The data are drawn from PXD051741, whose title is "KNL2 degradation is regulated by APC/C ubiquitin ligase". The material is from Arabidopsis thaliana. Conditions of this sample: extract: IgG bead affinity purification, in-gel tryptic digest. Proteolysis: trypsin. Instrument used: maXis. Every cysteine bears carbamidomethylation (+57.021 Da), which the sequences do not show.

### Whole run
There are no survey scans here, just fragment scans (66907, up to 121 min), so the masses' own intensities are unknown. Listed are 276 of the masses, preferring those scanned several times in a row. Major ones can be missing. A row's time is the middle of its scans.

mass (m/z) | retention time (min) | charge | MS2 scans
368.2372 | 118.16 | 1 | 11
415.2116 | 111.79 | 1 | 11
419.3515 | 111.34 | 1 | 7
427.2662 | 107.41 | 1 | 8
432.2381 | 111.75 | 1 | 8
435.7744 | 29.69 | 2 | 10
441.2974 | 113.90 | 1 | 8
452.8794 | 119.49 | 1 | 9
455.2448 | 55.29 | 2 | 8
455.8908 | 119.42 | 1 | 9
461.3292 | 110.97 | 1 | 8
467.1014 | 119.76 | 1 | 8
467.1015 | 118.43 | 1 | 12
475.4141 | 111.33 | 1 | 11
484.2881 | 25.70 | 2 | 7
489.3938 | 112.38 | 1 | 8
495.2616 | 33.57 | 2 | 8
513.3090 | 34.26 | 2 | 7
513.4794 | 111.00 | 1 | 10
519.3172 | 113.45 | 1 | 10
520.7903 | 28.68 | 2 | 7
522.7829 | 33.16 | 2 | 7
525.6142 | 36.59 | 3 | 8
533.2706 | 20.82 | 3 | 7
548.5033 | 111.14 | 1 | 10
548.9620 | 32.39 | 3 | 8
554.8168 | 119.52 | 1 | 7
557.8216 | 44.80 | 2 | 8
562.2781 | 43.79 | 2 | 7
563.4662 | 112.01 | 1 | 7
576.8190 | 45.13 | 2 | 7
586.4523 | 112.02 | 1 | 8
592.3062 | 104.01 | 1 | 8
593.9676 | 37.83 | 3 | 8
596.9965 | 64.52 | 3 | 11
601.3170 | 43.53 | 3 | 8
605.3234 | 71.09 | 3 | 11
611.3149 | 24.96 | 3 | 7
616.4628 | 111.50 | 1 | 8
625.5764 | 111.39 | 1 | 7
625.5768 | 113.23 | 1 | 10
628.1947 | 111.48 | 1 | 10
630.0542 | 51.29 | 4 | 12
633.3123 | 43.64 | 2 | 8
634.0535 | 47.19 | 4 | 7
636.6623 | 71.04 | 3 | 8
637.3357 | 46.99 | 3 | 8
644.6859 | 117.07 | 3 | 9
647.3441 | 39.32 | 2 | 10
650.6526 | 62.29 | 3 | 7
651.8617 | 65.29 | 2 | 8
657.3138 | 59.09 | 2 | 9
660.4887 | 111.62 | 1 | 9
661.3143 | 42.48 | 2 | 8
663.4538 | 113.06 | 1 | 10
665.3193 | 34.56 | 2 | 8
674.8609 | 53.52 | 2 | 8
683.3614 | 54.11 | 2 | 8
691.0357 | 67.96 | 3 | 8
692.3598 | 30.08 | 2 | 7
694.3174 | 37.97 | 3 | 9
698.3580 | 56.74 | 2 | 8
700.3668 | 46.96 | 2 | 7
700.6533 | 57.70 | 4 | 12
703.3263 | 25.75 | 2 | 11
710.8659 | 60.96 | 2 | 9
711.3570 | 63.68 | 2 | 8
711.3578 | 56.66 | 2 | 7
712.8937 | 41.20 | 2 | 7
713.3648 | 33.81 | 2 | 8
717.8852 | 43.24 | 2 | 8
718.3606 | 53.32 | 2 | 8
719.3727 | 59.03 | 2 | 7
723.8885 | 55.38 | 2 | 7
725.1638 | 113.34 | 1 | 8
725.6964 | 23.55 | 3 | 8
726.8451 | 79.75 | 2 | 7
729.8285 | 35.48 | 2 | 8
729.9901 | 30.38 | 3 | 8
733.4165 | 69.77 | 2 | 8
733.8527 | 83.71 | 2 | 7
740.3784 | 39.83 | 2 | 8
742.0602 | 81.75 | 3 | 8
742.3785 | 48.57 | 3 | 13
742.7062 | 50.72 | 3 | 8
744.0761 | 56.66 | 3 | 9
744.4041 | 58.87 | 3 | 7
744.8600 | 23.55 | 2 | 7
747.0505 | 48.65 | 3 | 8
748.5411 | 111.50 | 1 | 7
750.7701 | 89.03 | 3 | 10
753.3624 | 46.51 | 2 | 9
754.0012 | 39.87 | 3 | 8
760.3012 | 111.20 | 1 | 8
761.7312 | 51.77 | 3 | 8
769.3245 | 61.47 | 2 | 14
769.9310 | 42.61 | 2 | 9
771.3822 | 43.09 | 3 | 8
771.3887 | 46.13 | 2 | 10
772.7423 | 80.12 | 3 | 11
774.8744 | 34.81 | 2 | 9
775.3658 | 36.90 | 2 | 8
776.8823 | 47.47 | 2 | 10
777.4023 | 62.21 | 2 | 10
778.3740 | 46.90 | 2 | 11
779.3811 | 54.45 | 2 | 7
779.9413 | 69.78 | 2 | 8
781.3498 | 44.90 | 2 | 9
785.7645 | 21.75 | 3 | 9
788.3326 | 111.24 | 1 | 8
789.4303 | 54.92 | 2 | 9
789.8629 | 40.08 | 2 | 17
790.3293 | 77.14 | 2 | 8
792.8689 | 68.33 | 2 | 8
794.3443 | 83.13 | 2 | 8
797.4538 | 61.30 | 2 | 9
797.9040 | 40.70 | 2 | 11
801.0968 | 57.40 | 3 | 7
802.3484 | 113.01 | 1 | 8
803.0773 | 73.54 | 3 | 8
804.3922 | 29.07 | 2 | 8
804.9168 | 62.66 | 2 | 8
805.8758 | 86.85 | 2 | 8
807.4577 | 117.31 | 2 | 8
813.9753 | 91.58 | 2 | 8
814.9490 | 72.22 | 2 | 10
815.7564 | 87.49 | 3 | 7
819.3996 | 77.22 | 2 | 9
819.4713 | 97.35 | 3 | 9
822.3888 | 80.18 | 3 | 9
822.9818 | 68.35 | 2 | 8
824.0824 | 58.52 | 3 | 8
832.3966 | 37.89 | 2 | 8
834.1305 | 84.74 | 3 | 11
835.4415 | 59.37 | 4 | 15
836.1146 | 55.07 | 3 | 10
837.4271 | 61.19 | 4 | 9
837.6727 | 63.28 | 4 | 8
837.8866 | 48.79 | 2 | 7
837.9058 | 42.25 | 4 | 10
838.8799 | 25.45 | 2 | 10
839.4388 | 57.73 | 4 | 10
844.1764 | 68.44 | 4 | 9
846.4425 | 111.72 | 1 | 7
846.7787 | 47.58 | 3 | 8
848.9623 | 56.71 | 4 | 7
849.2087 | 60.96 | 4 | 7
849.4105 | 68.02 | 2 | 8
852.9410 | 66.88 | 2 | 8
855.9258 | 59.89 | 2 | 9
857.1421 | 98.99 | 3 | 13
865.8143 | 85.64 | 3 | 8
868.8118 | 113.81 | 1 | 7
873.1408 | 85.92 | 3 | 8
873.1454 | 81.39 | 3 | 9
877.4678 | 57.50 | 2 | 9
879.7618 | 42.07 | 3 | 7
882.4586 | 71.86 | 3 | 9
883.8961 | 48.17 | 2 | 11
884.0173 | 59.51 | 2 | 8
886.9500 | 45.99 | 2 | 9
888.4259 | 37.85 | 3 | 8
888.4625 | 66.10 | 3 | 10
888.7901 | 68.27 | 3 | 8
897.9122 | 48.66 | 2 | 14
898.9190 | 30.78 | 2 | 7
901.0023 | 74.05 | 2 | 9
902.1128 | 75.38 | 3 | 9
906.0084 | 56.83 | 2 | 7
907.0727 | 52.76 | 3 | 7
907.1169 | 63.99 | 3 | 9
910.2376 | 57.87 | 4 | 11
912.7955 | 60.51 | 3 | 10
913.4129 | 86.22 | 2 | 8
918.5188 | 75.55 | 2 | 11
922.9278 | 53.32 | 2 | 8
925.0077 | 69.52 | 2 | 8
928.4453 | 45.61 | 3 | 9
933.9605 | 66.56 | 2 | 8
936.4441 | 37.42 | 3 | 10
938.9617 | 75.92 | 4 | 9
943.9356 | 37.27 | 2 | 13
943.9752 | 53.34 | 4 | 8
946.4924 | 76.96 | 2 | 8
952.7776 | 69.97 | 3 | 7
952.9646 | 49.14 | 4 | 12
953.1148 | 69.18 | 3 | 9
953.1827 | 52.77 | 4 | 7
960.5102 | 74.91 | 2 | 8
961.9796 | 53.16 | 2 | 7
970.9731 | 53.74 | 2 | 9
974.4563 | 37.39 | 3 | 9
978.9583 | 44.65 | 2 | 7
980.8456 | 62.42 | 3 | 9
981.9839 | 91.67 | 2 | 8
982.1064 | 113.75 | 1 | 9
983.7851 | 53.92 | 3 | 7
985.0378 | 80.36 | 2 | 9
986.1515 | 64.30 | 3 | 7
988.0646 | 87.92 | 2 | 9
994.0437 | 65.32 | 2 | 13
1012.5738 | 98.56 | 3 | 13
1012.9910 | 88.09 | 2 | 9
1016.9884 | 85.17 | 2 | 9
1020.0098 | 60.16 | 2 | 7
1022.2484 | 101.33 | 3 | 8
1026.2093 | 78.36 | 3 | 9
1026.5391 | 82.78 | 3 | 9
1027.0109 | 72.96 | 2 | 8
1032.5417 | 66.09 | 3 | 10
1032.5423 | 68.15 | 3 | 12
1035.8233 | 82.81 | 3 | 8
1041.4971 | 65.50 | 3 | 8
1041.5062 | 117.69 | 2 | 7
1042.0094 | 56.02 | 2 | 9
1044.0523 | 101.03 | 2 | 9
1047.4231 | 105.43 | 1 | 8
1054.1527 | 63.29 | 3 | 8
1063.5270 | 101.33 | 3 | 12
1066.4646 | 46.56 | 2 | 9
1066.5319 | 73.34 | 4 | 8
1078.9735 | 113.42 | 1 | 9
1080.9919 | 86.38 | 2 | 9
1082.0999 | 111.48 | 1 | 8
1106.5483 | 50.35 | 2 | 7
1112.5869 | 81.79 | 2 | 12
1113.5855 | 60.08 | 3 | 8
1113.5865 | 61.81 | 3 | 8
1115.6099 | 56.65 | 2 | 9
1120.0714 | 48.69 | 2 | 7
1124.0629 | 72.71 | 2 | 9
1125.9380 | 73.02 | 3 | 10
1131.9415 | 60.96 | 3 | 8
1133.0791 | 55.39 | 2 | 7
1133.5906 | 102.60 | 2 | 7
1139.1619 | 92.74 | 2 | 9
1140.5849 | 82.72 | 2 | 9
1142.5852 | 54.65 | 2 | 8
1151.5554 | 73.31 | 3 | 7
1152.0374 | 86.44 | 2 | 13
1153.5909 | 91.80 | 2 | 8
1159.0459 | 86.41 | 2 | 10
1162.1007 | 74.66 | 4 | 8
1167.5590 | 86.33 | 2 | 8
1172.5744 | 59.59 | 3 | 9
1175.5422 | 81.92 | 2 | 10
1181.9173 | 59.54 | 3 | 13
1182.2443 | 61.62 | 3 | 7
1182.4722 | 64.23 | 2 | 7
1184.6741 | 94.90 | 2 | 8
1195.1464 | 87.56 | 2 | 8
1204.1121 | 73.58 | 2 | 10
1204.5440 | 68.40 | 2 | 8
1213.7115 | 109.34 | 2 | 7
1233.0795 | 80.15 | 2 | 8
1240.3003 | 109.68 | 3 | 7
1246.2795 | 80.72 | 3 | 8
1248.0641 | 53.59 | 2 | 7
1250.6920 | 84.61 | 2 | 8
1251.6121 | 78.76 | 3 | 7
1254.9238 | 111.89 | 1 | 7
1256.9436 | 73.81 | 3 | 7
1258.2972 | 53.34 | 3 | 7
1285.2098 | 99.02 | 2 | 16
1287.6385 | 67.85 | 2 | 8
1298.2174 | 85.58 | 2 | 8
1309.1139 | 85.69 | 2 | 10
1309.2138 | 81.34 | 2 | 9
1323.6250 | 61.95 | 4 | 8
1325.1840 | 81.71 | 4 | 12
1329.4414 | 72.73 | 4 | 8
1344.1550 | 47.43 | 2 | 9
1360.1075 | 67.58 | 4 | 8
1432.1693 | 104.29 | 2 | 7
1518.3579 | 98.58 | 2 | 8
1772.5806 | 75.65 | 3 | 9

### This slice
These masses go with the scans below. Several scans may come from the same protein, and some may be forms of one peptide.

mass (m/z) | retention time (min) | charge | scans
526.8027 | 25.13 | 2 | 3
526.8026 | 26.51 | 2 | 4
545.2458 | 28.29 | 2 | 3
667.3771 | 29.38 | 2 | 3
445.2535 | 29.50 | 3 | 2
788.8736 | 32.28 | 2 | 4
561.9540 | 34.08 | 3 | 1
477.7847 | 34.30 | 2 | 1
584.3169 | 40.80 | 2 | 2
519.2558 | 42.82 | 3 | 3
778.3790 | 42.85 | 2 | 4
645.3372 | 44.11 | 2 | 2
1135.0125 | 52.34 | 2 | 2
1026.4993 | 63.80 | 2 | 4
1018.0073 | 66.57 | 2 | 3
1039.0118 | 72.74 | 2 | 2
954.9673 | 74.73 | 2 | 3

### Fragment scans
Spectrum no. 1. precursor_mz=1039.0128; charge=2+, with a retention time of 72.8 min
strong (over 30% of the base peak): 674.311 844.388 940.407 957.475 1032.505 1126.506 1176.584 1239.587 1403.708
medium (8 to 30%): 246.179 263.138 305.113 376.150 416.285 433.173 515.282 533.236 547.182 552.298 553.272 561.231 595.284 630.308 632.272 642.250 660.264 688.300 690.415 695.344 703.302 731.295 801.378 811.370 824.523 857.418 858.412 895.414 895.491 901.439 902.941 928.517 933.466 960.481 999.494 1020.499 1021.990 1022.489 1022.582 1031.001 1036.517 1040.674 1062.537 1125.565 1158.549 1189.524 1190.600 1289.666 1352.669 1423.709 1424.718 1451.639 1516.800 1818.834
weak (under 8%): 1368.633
Fragment ions:
- y2, 246.179
- b2, 305.113
- b3, 376.150
- y4, 416.285
- b4, 433.173
- a5, 533.236
- b5, 561.231
- b6, 674.311
- b8, 901.439
- y17²⁺, 960.481
- y9, 1062.537
- y10, 1176.584
- y11, 1289.666
- y12, 1403.708
- y13, 1516.800
Top candidate: [Acetyl]-DFAGQINLNTNNMWGIVK (0.85) or another sequence or form (0.15)
Source protein: Eukaryotic translation initiation factor 3 subunit D (At5g44320, Q9FKV6)

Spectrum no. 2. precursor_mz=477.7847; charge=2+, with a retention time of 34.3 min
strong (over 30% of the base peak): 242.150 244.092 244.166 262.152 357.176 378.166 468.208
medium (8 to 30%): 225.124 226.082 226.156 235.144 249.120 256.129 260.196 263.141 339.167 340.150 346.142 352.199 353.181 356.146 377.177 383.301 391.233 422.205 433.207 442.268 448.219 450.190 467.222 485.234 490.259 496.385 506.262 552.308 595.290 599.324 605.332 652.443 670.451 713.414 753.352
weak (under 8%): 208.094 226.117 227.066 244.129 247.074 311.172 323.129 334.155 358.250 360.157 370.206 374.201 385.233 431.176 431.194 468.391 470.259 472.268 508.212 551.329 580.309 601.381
Fragment ions: nothing assigned
Top candidate: unidentified

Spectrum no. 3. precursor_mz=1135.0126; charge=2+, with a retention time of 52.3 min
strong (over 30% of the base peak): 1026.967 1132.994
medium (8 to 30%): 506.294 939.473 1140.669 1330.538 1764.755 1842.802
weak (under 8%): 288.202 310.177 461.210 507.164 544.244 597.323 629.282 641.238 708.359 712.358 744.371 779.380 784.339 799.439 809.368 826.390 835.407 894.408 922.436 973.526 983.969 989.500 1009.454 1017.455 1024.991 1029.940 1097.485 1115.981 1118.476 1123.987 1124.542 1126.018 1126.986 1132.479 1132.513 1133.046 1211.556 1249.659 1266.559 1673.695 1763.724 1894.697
Fragment ions:
- y2, 310.177
- y4, 506.294
- b6, 597.323
- y6, 708.359
- b7, 712.358
- b8-NH3, 809.368
- b8, 826.390
- y8, 894.408
- b9-NH3, 922.436
- b9, 939.473
- y9, 1009.454
- y19²⁺, 1026.967
- precursor-H2O²⁺, 1126.018
- y12, 1330.538
- b17, 1763.724
- y17, 1842.802
Top candidate: TDPIGLDNLSM[Oxidation]SDGESDPVYK (0.99)
Source protein: Ubiquitin carboxyl-terminal hydrolase 24 (UBP24, Q9FPS3)

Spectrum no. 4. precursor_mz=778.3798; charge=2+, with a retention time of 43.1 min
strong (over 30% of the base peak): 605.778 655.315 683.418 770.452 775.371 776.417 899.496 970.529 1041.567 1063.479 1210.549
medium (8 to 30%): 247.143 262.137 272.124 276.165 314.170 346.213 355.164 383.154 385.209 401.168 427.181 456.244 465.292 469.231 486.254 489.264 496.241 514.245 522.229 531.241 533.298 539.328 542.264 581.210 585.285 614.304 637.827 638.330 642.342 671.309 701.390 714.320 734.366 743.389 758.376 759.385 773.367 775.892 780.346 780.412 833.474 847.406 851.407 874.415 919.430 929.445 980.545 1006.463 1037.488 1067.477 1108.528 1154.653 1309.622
Fragment ions:
- b2, 247.143
- y2, 276.165
- b3, 346.213
- y4, 542.264
- y10²⁺, 605.778
- y11²⁺, 655.315
- y5, 671.309
- y7, 919.430
- y8, 1006.463
- y9, 1063.479
- y10, 1210.549
- y11, 1309.622
Top candidate: VFVFGSFTEHETR (0.99)
Source protein: Ubiquitin carboxyl-terminal hydrolase 24 (UBP24, Q9FPS3)
Probable co-eluting peptide: EAAELAAESPQGILR (2+, m/z 777.91): b3 272.124, b4 401.168, b6 585.285, y6 683.418, y7 770.452, y8 899.496, y9 970.529, y10 1041.567, y11 1154.653

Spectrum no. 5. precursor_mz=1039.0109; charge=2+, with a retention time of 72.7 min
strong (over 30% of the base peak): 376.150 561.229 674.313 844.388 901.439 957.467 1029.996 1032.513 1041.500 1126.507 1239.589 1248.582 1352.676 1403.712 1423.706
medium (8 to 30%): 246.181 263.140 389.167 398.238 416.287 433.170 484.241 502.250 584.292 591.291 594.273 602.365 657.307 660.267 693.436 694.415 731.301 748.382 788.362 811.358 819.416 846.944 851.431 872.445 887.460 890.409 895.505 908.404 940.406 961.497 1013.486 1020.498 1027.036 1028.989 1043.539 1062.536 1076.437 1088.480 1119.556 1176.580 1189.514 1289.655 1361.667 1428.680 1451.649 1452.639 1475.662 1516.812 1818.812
Same precursor as scan 1 and at about the same time. The peaks in common include that scan's b8, y2, y4, y9, y10, y11, y12 and y13.
Fragment ions:
- y2, 246.181
- b3, 376.150
- y4, 416.287
- b4, 433.170
- b5, 561.229
- y5, 602.365
- b6, 674.313
- b7, 788.362
- y15²⁺, 851.431
- b8, 901.439
- y8, 961.497
- precursor-H2O²⁺, 1029.996
- y9, 1062.536
- y10, 1176.580
- y11, 1289.655
- y12, 1403.712
- b13, 1475.662
- y13, 1516.812
Top candidate: [Acetyl]-DFAGQINLNTNNMWGIVK (0.90)
Source protein: Eukaryotic translation initiation factor 3 subunit D (At5g44320, Q9FKV6)

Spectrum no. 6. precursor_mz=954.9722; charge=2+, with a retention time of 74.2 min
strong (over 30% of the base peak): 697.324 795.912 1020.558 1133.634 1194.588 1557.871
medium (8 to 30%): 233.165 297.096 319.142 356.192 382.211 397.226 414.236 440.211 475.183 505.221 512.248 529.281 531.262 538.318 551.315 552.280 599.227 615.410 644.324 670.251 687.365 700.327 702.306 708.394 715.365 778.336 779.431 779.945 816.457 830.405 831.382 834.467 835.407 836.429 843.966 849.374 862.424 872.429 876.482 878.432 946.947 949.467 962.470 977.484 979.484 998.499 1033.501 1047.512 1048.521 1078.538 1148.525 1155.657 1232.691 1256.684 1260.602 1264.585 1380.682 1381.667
Fragment ions:
- b3, 319.142
- int. GNPL, 382.211
- int. PLW, 397.226
- b5-NH3, 512.248
- b5, 529.281
- y5, 615.410
- a6, 687.365
- b6, 715.365
- y13²⁺, 795.912
- b7, 862.424
- y15-H2O²⁺, 872.429
- b8, 949.467
- y9, 1047.512
- y10, 1194.588
- y11, 1380.682
Top candidate: FGNPLWFSDDDILELK (0.90)
Source protein: SET domain-containing protein (At1g01920, F4HU79)

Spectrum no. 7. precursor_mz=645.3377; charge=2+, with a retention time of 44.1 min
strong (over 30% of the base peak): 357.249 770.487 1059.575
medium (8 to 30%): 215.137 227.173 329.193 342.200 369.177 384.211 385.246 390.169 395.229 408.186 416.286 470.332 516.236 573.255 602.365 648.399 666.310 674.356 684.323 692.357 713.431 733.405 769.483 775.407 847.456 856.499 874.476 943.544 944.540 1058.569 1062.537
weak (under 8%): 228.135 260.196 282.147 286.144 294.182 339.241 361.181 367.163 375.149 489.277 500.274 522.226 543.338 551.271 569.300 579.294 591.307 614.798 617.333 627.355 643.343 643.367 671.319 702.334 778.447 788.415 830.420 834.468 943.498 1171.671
Compared with scan 5, the neutral mass is about 787.35 Da lighter. The peaks in common include scan 5's y4, y5 and y9.
Fragment ions:
- b2, 228.135
- y4, 416.286
- y5, 602.365
- y6, 733.405
- y7-NH3, 830.420
- y7, 847.456
- y9, 1062.537
Top candidate: LNTNNMWGIVK (0.90)
Source protein: Eukaryotic translation initiation factor 3 subunit D (At5g44320, Q9FKV6)

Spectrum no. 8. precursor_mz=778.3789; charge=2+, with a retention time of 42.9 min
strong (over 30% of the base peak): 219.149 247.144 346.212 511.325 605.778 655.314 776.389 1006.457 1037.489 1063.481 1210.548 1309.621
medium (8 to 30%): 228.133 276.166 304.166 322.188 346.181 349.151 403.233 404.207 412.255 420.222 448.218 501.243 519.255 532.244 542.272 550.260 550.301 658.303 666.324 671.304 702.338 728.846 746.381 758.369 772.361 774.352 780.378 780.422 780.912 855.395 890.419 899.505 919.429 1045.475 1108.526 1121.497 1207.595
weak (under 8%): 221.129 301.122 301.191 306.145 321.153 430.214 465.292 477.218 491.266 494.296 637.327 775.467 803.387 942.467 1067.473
The same precursor as scan 4 and at about the same time. Shared peaks include scan 4's y5, y7, y8, y9, y10, y10²⁺, y11 and y11²⁺.
Fragment ions:
- a2, 219.149
- b2, 247.144
- y2, 276.166
- int. VFG, 304.166
- b3, 346.212
- y9²⁺, 532.244
- y4, 542.272
- b5, 550.301
- y10²⁺, 605.778
- y11²⁺, 655.314
- y5, 671.304
- y12²⁺, 728.846
- y6, 772.361
- y7, 919.429
- y8, 1006.457
- y9-H2O, 1045.475
- y9, 1063.481
- y10, 1210.548
- y11, 1309.621
Top candidate: VFVFGSFTEHETR (0.99)
Source protein: Ubiquitin carboxyl-terminal hydrolase 24 (UBP24, Q9FPS3)

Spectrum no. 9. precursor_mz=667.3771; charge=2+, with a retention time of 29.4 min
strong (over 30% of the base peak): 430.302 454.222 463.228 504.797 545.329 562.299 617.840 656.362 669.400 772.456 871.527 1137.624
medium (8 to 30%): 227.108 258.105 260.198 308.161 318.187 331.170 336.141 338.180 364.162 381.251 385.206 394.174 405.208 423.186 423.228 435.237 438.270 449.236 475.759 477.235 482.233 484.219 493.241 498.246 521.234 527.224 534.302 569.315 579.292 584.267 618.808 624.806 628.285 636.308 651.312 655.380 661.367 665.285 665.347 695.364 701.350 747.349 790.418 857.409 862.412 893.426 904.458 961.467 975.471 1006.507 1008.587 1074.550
Fragment ions:
- y2, 260.198
- b3-H2O, 308.161
- int. PEH, 364.162
- y4, 430.302
- a4, 435.237
- b4, 463.228
- y9²⁺, 504.797
- a5, 534.302
- y5, 545.329
- b5, 562.299
- y10²⁺, 569.315
- y11²⁺, 617.840
- y6-NH3, 656.362
- b6, 661.367
- y7, 772.456
- y8, 871.527
- b8, 904.458
- b9, 961.467
- y9, 1008.587
- b10, 1074.550
- y10, 1137.624
Top candidate: VPEHVVQN[Deamidated]GIIK (0.99)
Source protein: Ubiquitin carboxyl-terminal hydrolase 24 (UBP24, Q9FPS3)

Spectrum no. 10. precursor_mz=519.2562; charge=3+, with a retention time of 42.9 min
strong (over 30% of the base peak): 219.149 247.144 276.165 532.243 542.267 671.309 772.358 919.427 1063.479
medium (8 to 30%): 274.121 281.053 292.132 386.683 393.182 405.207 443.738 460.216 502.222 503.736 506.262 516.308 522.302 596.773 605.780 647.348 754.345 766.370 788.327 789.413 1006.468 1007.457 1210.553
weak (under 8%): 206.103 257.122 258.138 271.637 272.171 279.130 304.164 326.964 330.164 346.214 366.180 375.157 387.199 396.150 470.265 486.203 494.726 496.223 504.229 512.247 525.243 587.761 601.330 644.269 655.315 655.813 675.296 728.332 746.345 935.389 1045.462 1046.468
The same neutral mass as scan 4, at another charge and at about the same time. The peaks in common include scan 4's y4, y5, y7, y8, y9, y10, y10²⁺ and y11²⁺.
Fragment ions:
- a2, 219.149
- b2, 247.144
- y4²⁺, 271.637
- y2, 276.165
- int. VFG, 304.164
- b3, 346.214
- y6²⁺, 386.683
- y3-H2O, 387.199
- int. EHE, 396.150
- y3, 405.207
- y7²⁺, 460.216
- y8-H2O²⁺, 494.726
- y8²⁺, 503.736
- y4-NH3, 525.243
- y9²⁺, 532.243
- y4, 542.267
- y10-H2O²⁺, 596.773
- y10²⁺, 605.780
- y11²⁺, 655.315
- y11²⁺ isotope, 655.813
- y5, 671.309
- y6-H2O, 754.345
- y6, 772.358
- y7, 919.427
- y8, 1006.468
- y9-H2O, 1045.462
- y9-H2O isotope, 1046.468
- y9, 1063.479
- y10, 1210.553
Top candidate: VFVFGSFTEHETR (0.99)
Source protein: Ubiquitin carboxyl-terminal hydrolase 24 (UBP24, Q9FPS3)

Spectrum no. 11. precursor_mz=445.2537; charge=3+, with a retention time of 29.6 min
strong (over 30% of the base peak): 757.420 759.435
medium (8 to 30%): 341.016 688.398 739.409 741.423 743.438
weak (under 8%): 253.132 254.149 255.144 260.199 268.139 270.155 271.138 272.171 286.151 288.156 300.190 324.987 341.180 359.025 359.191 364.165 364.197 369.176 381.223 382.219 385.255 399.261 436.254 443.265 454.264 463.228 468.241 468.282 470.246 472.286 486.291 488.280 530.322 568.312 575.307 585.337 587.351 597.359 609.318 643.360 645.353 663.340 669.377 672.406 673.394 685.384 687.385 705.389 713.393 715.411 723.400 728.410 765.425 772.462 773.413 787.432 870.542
Fragment ions: nothing assigned
Top candidate: unidentified

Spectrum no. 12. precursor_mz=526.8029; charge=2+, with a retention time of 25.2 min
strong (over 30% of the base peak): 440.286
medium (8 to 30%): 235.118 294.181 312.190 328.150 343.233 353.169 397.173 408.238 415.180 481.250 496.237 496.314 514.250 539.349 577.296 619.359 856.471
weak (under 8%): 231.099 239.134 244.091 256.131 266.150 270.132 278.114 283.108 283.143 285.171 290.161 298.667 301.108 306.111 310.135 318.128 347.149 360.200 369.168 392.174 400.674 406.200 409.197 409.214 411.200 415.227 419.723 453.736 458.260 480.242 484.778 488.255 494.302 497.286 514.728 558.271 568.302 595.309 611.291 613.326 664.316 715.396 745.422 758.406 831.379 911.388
Fragment ions:
- int. VPP, 294.181
- int. TES, 318.128
- int. PTE, 328.150
- y3, 343.233
- b4-H2O, 409.214
- int. PTES, 415.180
- y4, 440.286
- b5-H2O, 496.237
- b5, 514.250
- y5, 539.349
- b6-H2O, 595.309
- b6, 613.326
- y8, 856.471
Top candidate: VPTESVPPVK (0.90)
Source protein: Ubiquitin carboxyl-terminal hydrolase 24 (UBP24, Q9FPS3)

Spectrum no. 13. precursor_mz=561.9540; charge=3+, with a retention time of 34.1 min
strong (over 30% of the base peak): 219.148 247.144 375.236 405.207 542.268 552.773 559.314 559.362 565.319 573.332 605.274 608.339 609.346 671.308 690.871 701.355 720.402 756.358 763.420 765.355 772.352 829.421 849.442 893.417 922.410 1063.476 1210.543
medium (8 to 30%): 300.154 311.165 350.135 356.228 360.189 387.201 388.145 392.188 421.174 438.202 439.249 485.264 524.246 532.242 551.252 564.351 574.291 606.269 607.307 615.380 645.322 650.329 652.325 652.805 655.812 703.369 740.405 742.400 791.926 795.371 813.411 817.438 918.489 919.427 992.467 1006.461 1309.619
Relative to scan 10, this peptide measures about 128.09 Da heavier. Shared peaks include that scan's y4, y5, y6, y7, y8, y9, y9²⁺ and y10. Moved by the same mass: that scan's b2 to 375.236 (b3 here).
Fragment ions:
- b3, 375.236
- y3-H2O, 387.201
- y3, 405.207
- y9²⁺, 532.242
- y4, 542.268
- y5, 671.308
- y6, 772.352
- y7, 919.427
- y8, 1006.461
- y9, 1063.476
- y10, 1210.543
- y11, 1309.619
Top candidate: KVFVFGSFTEHETR (0.99)
Source protein: Ubiquitin carboxyl-terminal hydrolase 24 (UBP24, Q9FPS3)

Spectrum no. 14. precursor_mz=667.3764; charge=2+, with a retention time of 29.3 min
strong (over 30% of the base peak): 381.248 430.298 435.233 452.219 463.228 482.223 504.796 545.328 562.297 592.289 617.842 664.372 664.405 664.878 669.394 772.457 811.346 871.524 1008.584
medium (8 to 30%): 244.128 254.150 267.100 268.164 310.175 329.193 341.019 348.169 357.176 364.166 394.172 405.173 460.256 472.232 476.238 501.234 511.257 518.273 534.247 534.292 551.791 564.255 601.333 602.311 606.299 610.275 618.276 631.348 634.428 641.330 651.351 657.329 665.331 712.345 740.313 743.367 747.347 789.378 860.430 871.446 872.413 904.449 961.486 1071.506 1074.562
The same precursor as scan 9 and at about the same time. Recurring here: scan 9's b10, y4, y5, y7, y8, y9, y9²⁺ and y11²⁺.
Fragment ions:
- y4, 430.298
- a4, 435.233
- b4, 463.228
- b9-H2O²⁺, 472.232
- y9²⁺, 504.796
- y5, 545.328
- b5, 562.297
- y11²⁺, 617.842
- y7, 772.457
- y8, 871.524
- b8, 904.449
- b9, 961.486
- y9, 1008.584
- b10, 1074.562
Top candidate: VPEHVVQN[Deamidated]GIIK (0.99)
Source protein: Ubiquitin carboxyl-terminal hydrolase 24 (UBP24, Q9FPS3)

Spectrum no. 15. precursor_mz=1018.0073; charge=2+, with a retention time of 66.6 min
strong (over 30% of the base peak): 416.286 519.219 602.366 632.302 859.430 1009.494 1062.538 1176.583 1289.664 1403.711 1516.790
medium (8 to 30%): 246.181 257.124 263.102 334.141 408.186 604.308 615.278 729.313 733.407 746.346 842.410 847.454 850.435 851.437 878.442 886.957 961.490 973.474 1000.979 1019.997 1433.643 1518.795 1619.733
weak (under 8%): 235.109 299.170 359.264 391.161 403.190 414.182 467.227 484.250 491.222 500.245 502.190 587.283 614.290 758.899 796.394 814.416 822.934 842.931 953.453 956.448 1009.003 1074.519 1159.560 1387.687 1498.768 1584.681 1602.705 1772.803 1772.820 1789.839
Against scan 5, the neutral mass is about 42.01 Da lighter. Shared peaks include scan 5's y5, y8, y9, y10, y11, y12, y13 and y15²⁺. Shifted by that mass: that scan's b3 to 334.141, b4 to 391.161, b5 to 519.219, b6 to 632.302, b7 to 746.346.
Fragment ions:
- a2, 235.109
- y2, 246.181
- int. AGQ, 257.124
- b2, 263.102
- int. GQI, 299.170
- b3, 334.141
- y3, 359.264
- b4, 391.161
- y4, 416.286
- a5, 491.222
- b5-NH3, 502.190
- b5, 519.219
- y5, 602.366
- a6, 604.308
- b6-H2O, 614.290
- b6-NH3, 615.278
- b6, 632.302
- b7-NH3, 729.313
- y6, 733.407
- b7, 746.346
- y13²⁺, 758.899
- y14-NH3²⁺, 814.416
- y14²⁺, 822.934
- b8-NH3, 842.410
- y15-NH3²⁺, 842.931
- y7, 847.454
- y15²⁺, 851.437
- b8, 859.430
- y16-NH3²⁺, 878.442
- y16²⁺, 886.957
- b9-NH3, 956.448
- y8, 961.490
- b9, 973.474
- precursor-H2O²⁺, 1009.003
- precursor-NH3²⁺, 1009.494
- y9, 1062.538
- b10, 1074.519
- y10-NH3, 1159.560
- y10, 1176.583
- y11, 1289.664
- y12, 1403.711
- b13, 1433.643
- y13-H2O, 1498.768
- y13, 1516.790
- b14-NH3, 1602.705
- b14, 1619.733
- b16-NH3, 1772.803
- b16, 1789.839
Top candidate: DFAGQINLNTNNMWGIVK (0.99)
Source protein: Eukaryotic translation initiation factor 3 subunit D (At5g44320, Q9FKV6)

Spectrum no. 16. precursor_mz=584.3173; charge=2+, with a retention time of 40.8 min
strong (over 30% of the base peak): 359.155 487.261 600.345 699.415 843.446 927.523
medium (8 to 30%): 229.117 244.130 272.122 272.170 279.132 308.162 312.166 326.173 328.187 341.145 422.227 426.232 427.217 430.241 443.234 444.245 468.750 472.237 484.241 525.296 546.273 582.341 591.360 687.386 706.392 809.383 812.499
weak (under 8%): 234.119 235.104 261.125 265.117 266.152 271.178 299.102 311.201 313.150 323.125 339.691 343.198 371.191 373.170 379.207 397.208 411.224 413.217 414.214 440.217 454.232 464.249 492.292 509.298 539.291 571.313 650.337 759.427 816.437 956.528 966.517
Fragment ions:
- b3-NH3, 308.162
- y3, 379.207
- y7-H2O²⁺, 413.217
- y7²⁺, 422.227
- y4, 492.292
- y5, 591.360
- y6, 706.392
- y7, 843.446
- y8, 956.528
Top candidate: NPIHDVLGFR (0.90)
Source protein: DNA gyrase subunit B, mitochondrial (GYRBM, Q94BZ7)

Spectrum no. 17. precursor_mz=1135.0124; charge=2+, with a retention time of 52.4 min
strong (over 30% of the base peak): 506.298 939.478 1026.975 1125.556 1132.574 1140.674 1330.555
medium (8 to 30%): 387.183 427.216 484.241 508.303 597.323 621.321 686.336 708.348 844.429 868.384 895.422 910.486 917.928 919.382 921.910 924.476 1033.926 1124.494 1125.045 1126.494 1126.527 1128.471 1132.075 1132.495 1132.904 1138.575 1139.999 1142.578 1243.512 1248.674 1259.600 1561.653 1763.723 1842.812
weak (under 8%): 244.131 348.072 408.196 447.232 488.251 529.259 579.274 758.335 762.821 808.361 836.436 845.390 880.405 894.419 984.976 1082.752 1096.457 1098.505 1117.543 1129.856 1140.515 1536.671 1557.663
Same precursor as scan 3 and at about the same time. The peaks in common include scan 3's b9, b17, y4, y6, y8, y12, y17 and y19²⁺.
Fragment ions:
- b4, 427.216
- b5, 484.241
- y4, 506.298
- b6, 597.323
- y5, 621.321
- y6, 708.348
- y8, 894.419
- y17²⁺, 921.910
- b9, 939.478
- y19²⁺, 1026.975
- precursor-NH3²⁺, 1126.494
- y11, 1243.512
- y12, 1330.555
- y14, 1557.663
- b15, 1561.653
- b17, 1763.723
- y17, 1842.812
Top candidate: TDPIGLDNLSM[Oxidation]SDGESDPVYK (0.99)
Source protein: Ubiquitin carboxyl-terminal hydrolase 24 (UBP24, Q9FPS3)

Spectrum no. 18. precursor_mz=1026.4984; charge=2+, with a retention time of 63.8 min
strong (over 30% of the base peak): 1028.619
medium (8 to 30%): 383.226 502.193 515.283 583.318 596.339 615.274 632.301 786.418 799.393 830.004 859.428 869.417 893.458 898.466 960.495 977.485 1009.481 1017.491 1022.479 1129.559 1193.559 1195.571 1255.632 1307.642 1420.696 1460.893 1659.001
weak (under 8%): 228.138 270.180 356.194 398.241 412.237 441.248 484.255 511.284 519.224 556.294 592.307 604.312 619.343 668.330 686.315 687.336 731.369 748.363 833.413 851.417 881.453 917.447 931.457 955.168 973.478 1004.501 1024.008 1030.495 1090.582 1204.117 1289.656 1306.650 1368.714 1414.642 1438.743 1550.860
Relative to scan 15, the neutral mass is about 16.98 Da heavier. Shared peaks include that scan's b5, b6 and b8. Moved by the same mass: scan 15's y10 to 1193.559, y11 to 1306.650, y12 to 1420.696.
Fragment ions:
- int. GIV, 270.180
- int. QIN, 356.194
- b5-NH3, 502.193
- b5, 519.224
- b6-NH3, 615.274
- b6, 632.301
- y15-NH3²⁺, 851.417
- b8, 859.428
- y8, 977.485
- precursor-H2O²⁺, 1017.491
- y10-CH4SO, 1129.559
- y10, 1193.559
- y11, 1306.650
- y12, 1420.696
Top candidate: DFAGQINLN[Deamidated]TNNM[Oxidation]WGIVK (0.50) or DFAGQINLNTNN[Deamidated]M[Oxidation]WGIVK (0.10) or DFAGQINLNTN[Deamidated]NM[Oxidation]WGIVK (0.05) or another sequence or form (0.35)
Source protein: Eukaryotic translation initiation factor 3 subunit D (At5g44320, Q9FKV6), if the peptide is right

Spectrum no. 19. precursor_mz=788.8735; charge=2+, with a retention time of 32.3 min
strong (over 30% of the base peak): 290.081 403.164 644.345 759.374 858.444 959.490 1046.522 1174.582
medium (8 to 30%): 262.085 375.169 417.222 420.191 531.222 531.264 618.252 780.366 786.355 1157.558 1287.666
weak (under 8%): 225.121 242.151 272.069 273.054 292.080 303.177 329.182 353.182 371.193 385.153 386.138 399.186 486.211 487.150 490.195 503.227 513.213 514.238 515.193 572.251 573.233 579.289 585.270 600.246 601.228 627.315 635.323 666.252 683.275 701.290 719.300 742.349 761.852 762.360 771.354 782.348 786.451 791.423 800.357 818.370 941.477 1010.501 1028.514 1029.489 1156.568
Fragment ions:
- int. LQ, 242.151
- a2, 262.085
- b2-H2O, 272.069
- b2, 290.081
- y2, 303.177
- int. LQS, 329.182
- int. ELQ-H2O, 353.182
- int. ELQ, 371.193
- a3, 375.169
- b3-H2O, 385.153
- b3, 403.164
- y3, 417.222
- a4, 503.227
- b4-H2O, 513.213
- y4-NH3, 514.238
- b4, 531.222
- y4, 531.264
- b5-H2O, 600.246
- b5-NH3, 601.228
- b5, 618.252
- y5-NH3, 627.315
- y5, 644.345
- b6-H2O, 701.290
- b6, 719.300
- y6-NH3, 742.349
- y6, 759.374
- precursor-NH3²⁺, 780.366
- b7-H2O, 800.357
- b7, 818.370
- y7, 858.444
- y8-H2O, 941.477
- y8, 959.490
- y9-H2O, 1028.514
- y9-NH3, 1029.489
- y9, 1046.522
- y10-H2O, 1156.568
- y10-NH3, 1157.558
- y10, 1174.582
- y11, 1287.666
Top candidate: CELQSTVDLNNQR (0.99)
Source protein: Eukaryotic translation initiation factor 3 subunit D (At5g44320, Q9FKV6)

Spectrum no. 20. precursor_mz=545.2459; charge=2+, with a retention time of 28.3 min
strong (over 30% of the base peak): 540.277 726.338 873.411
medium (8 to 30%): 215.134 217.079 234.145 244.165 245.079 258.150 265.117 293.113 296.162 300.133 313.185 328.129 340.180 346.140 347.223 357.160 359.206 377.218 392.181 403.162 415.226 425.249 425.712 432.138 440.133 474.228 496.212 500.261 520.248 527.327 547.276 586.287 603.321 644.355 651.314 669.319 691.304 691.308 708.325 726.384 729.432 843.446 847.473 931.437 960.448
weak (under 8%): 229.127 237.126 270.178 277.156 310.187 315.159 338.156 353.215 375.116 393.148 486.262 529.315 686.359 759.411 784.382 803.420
Fragment ions:
- b2, 217.079
- b3-H2O, 346.140
- y3-H2O, 359.206
- y3, 377.218
- b4-H2O, 403.162
- y4, 540.277
- y5-H2O, 651.314
- y5, 669.319
- y6-H2O, 708.325
- y6, 726.338
- y7, 873.411
- y8, 960.448
Top candidate: ESFGEYTTR (0.99)
Source protein: Assimilatory sulfite reductase (ferredoxin), chloroplastic (SIR, Q9LZ66)

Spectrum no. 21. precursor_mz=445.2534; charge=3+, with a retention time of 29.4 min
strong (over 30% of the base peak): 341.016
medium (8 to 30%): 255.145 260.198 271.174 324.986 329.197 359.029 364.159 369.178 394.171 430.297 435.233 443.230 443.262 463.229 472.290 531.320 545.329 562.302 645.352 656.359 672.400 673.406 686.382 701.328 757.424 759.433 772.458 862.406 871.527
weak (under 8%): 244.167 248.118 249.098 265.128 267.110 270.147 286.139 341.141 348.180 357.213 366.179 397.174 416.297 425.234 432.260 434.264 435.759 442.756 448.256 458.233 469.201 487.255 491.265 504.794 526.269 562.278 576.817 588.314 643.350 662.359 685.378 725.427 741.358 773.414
The same neutral mass as scan 14, in a different charge state and at about the same time. Shared peaks include scan 14's b4, b5, y4, y5, y7, y8 and y9²⁺.
Fragment ions:
- y2, 260.198
- y4, 430.297
- a4, 435.233
- b4, 463.229
- y9²⁺, 504.794
- y5, 545.329
- b5, 562.302
- b6-H2O, 643.350
- y6-NH3, 656.359
- y7, 772.458
- y8, 871.527
Top candidate: VPEHVVQN[Deamidated]GIIK (0.98)
Source protein: Ubiquitin carboxyl-terminal hydrolase 24 (UBP24, Q9FPS3)

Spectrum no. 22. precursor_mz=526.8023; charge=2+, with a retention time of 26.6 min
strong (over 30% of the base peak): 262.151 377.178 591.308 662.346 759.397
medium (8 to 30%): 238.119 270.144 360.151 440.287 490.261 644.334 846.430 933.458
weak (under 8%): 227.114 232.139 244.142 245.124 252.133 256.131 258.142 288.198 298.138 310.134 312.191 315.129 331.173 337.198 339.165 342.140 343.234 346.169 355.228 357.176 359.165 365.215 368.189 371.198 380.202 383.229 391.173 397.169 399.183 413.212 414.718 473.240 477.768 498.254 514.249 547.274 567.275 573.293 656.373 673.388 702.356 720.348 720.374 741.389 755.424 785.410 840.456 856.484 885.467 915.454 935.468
Same precursor as scan 12. The peaks in common include that scan's b5, y3, y4 and y8.
Fragment ions:
- y3, 343.234
- y4, 440.287
- b5, 514.249
- y7, 755.424
- y8, 856.484
Top candidate: VPTESVPPVK (0.90)
Source protein: Ubiquitin carboxyl-terminal hydrolase 24 (UBP24, Q9FPS3)

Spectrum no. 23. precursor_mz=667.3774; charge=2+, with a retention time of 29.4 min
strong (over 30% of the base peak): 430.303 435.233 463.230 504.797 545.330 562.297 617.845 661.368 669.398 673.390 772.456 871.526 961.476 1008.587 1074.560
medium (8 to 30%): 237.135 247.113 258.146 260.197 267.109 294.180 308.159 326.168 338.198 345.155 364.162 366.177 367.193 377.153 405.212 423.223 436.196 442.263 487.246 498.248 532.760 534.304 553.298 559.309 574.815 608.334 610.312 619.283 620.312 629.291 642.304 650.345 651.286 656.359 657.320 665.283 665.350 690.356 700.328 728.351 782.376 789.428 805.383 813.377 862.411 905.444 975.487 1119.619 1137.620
Same precursor as scan 9 and at about the same time. The peaks in common include that scan's y4, y5, y7, y8, y9, y9²⁺, y10 and y11²⁺.
Fragment ions:
- int. HV, 237.135
- y2, 260.197
- int. EH, 267.109
- b3-H2O, 308.159
- b3, 326.168
- int. PEH, 364.162
- int. EHV, 366.177
- y4, 430.303
- a4, 435.233
- b4, 463.230
- y9²⁺, 504.797
- a5, 534.304
- y5, 545.330
- b5, 562.297
- y11²⁺, 617.845
- y6-NH3, 656.359
- b6, 661.368
- y6, 673.390
- int. PEHVVQ, 690.356
- y7, 772.456
- b7, 789.428
- y8, 871.526
- b9, 961.476
- y9, 1008.587
- b10, 1074.560
- y10-H2O, 1119.619
- y10, 1137.620
Top candidate: VPEHVVQN[Deamidated]GIIK (0.99)
Source protein: Ubiquitin carboxyl-terminal hydrolase 24 (UBP24, Q9FPS3)

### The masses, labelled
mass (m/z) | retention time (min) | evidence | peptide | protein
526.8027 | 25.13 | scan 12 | VPTESVPPVK | UBP24
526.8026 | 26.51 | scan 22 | VPTESVPPVK | UBP24
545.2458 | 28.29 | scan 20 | ESFGEYTTR | SIR
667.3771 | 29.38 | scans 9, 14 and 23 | VPEHVVQN[Deamidated]GIIK | UBP24
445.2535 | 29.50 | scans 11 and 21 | VPEHVVQN[Deamidated]GIIK | UBP24
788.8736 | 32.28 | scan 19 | CELQSTVDLNNQR | Eukaryotic translation initiation factor 3 subunit D (Q9FKV6)
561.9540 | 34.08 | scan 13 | KVFVFGSFTEHETR | UBP24
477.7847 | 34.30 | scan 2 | unknown | -
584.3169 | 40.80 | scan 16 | NPIHDVLGFR | GYRBM
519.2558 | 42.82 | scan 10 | VFVFGSFTEHETR | UBP24
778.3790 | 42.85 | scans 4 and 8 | VFVFGSFTEHETR | UBP24
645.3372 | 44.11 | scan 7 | LNTNNMWGIVK | Eukaryotic translation initiation factor 3 subunit D (Q9FKV6)
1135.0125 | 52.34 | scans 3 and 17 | TDPIGLDNLSM[Oxidation]SDGESDPVYK | UBP24
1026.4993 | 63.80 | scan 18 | DFAGQINLN[Deamidated]TNNM[Oxidation]WGIVK (uncertain) | Eukaryotic translation initiation factor 3 subunit D (Q9FKV6), if the peptide is right
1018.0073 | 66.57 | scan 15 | DFAGQINLNTNNMWGIVK | Eukaryotic translation initiation factor 3 subunit D (Q9FKV6)
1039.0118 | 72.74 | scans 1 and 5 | [Acetyl]-DFAGQINLNTNNMWGIVK | Eukaryotic translation initiation factor 3 subunit D (Q9FKV6)
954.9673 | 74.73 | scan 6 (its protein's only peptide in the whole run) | FGNPLWFSDDDILELK | SET domain-containing protein (F4HU79) (rests on one peptide)

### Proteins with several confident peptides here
- Scans 1, 5, 7, 15 and 19: 3 peptides of Eukaryotic translation initiation factor 3 subunit D (At5g44320, Q9FKV6). These scans cover residues 391-403 and 489-506 of its 588 residues. Scan 18 may belong here too.
- Scans 3, 4, 8, 9, 10, 12, 13, 14, 17, 21, 22 and 23: 5 peptides of Ubiquitin carboxyl-terminal hydrolase 24 (UBP24, Q9FPS3). These scans cover residues 5-18, 104-115, 132-152 and 183-192 of its 551 residues.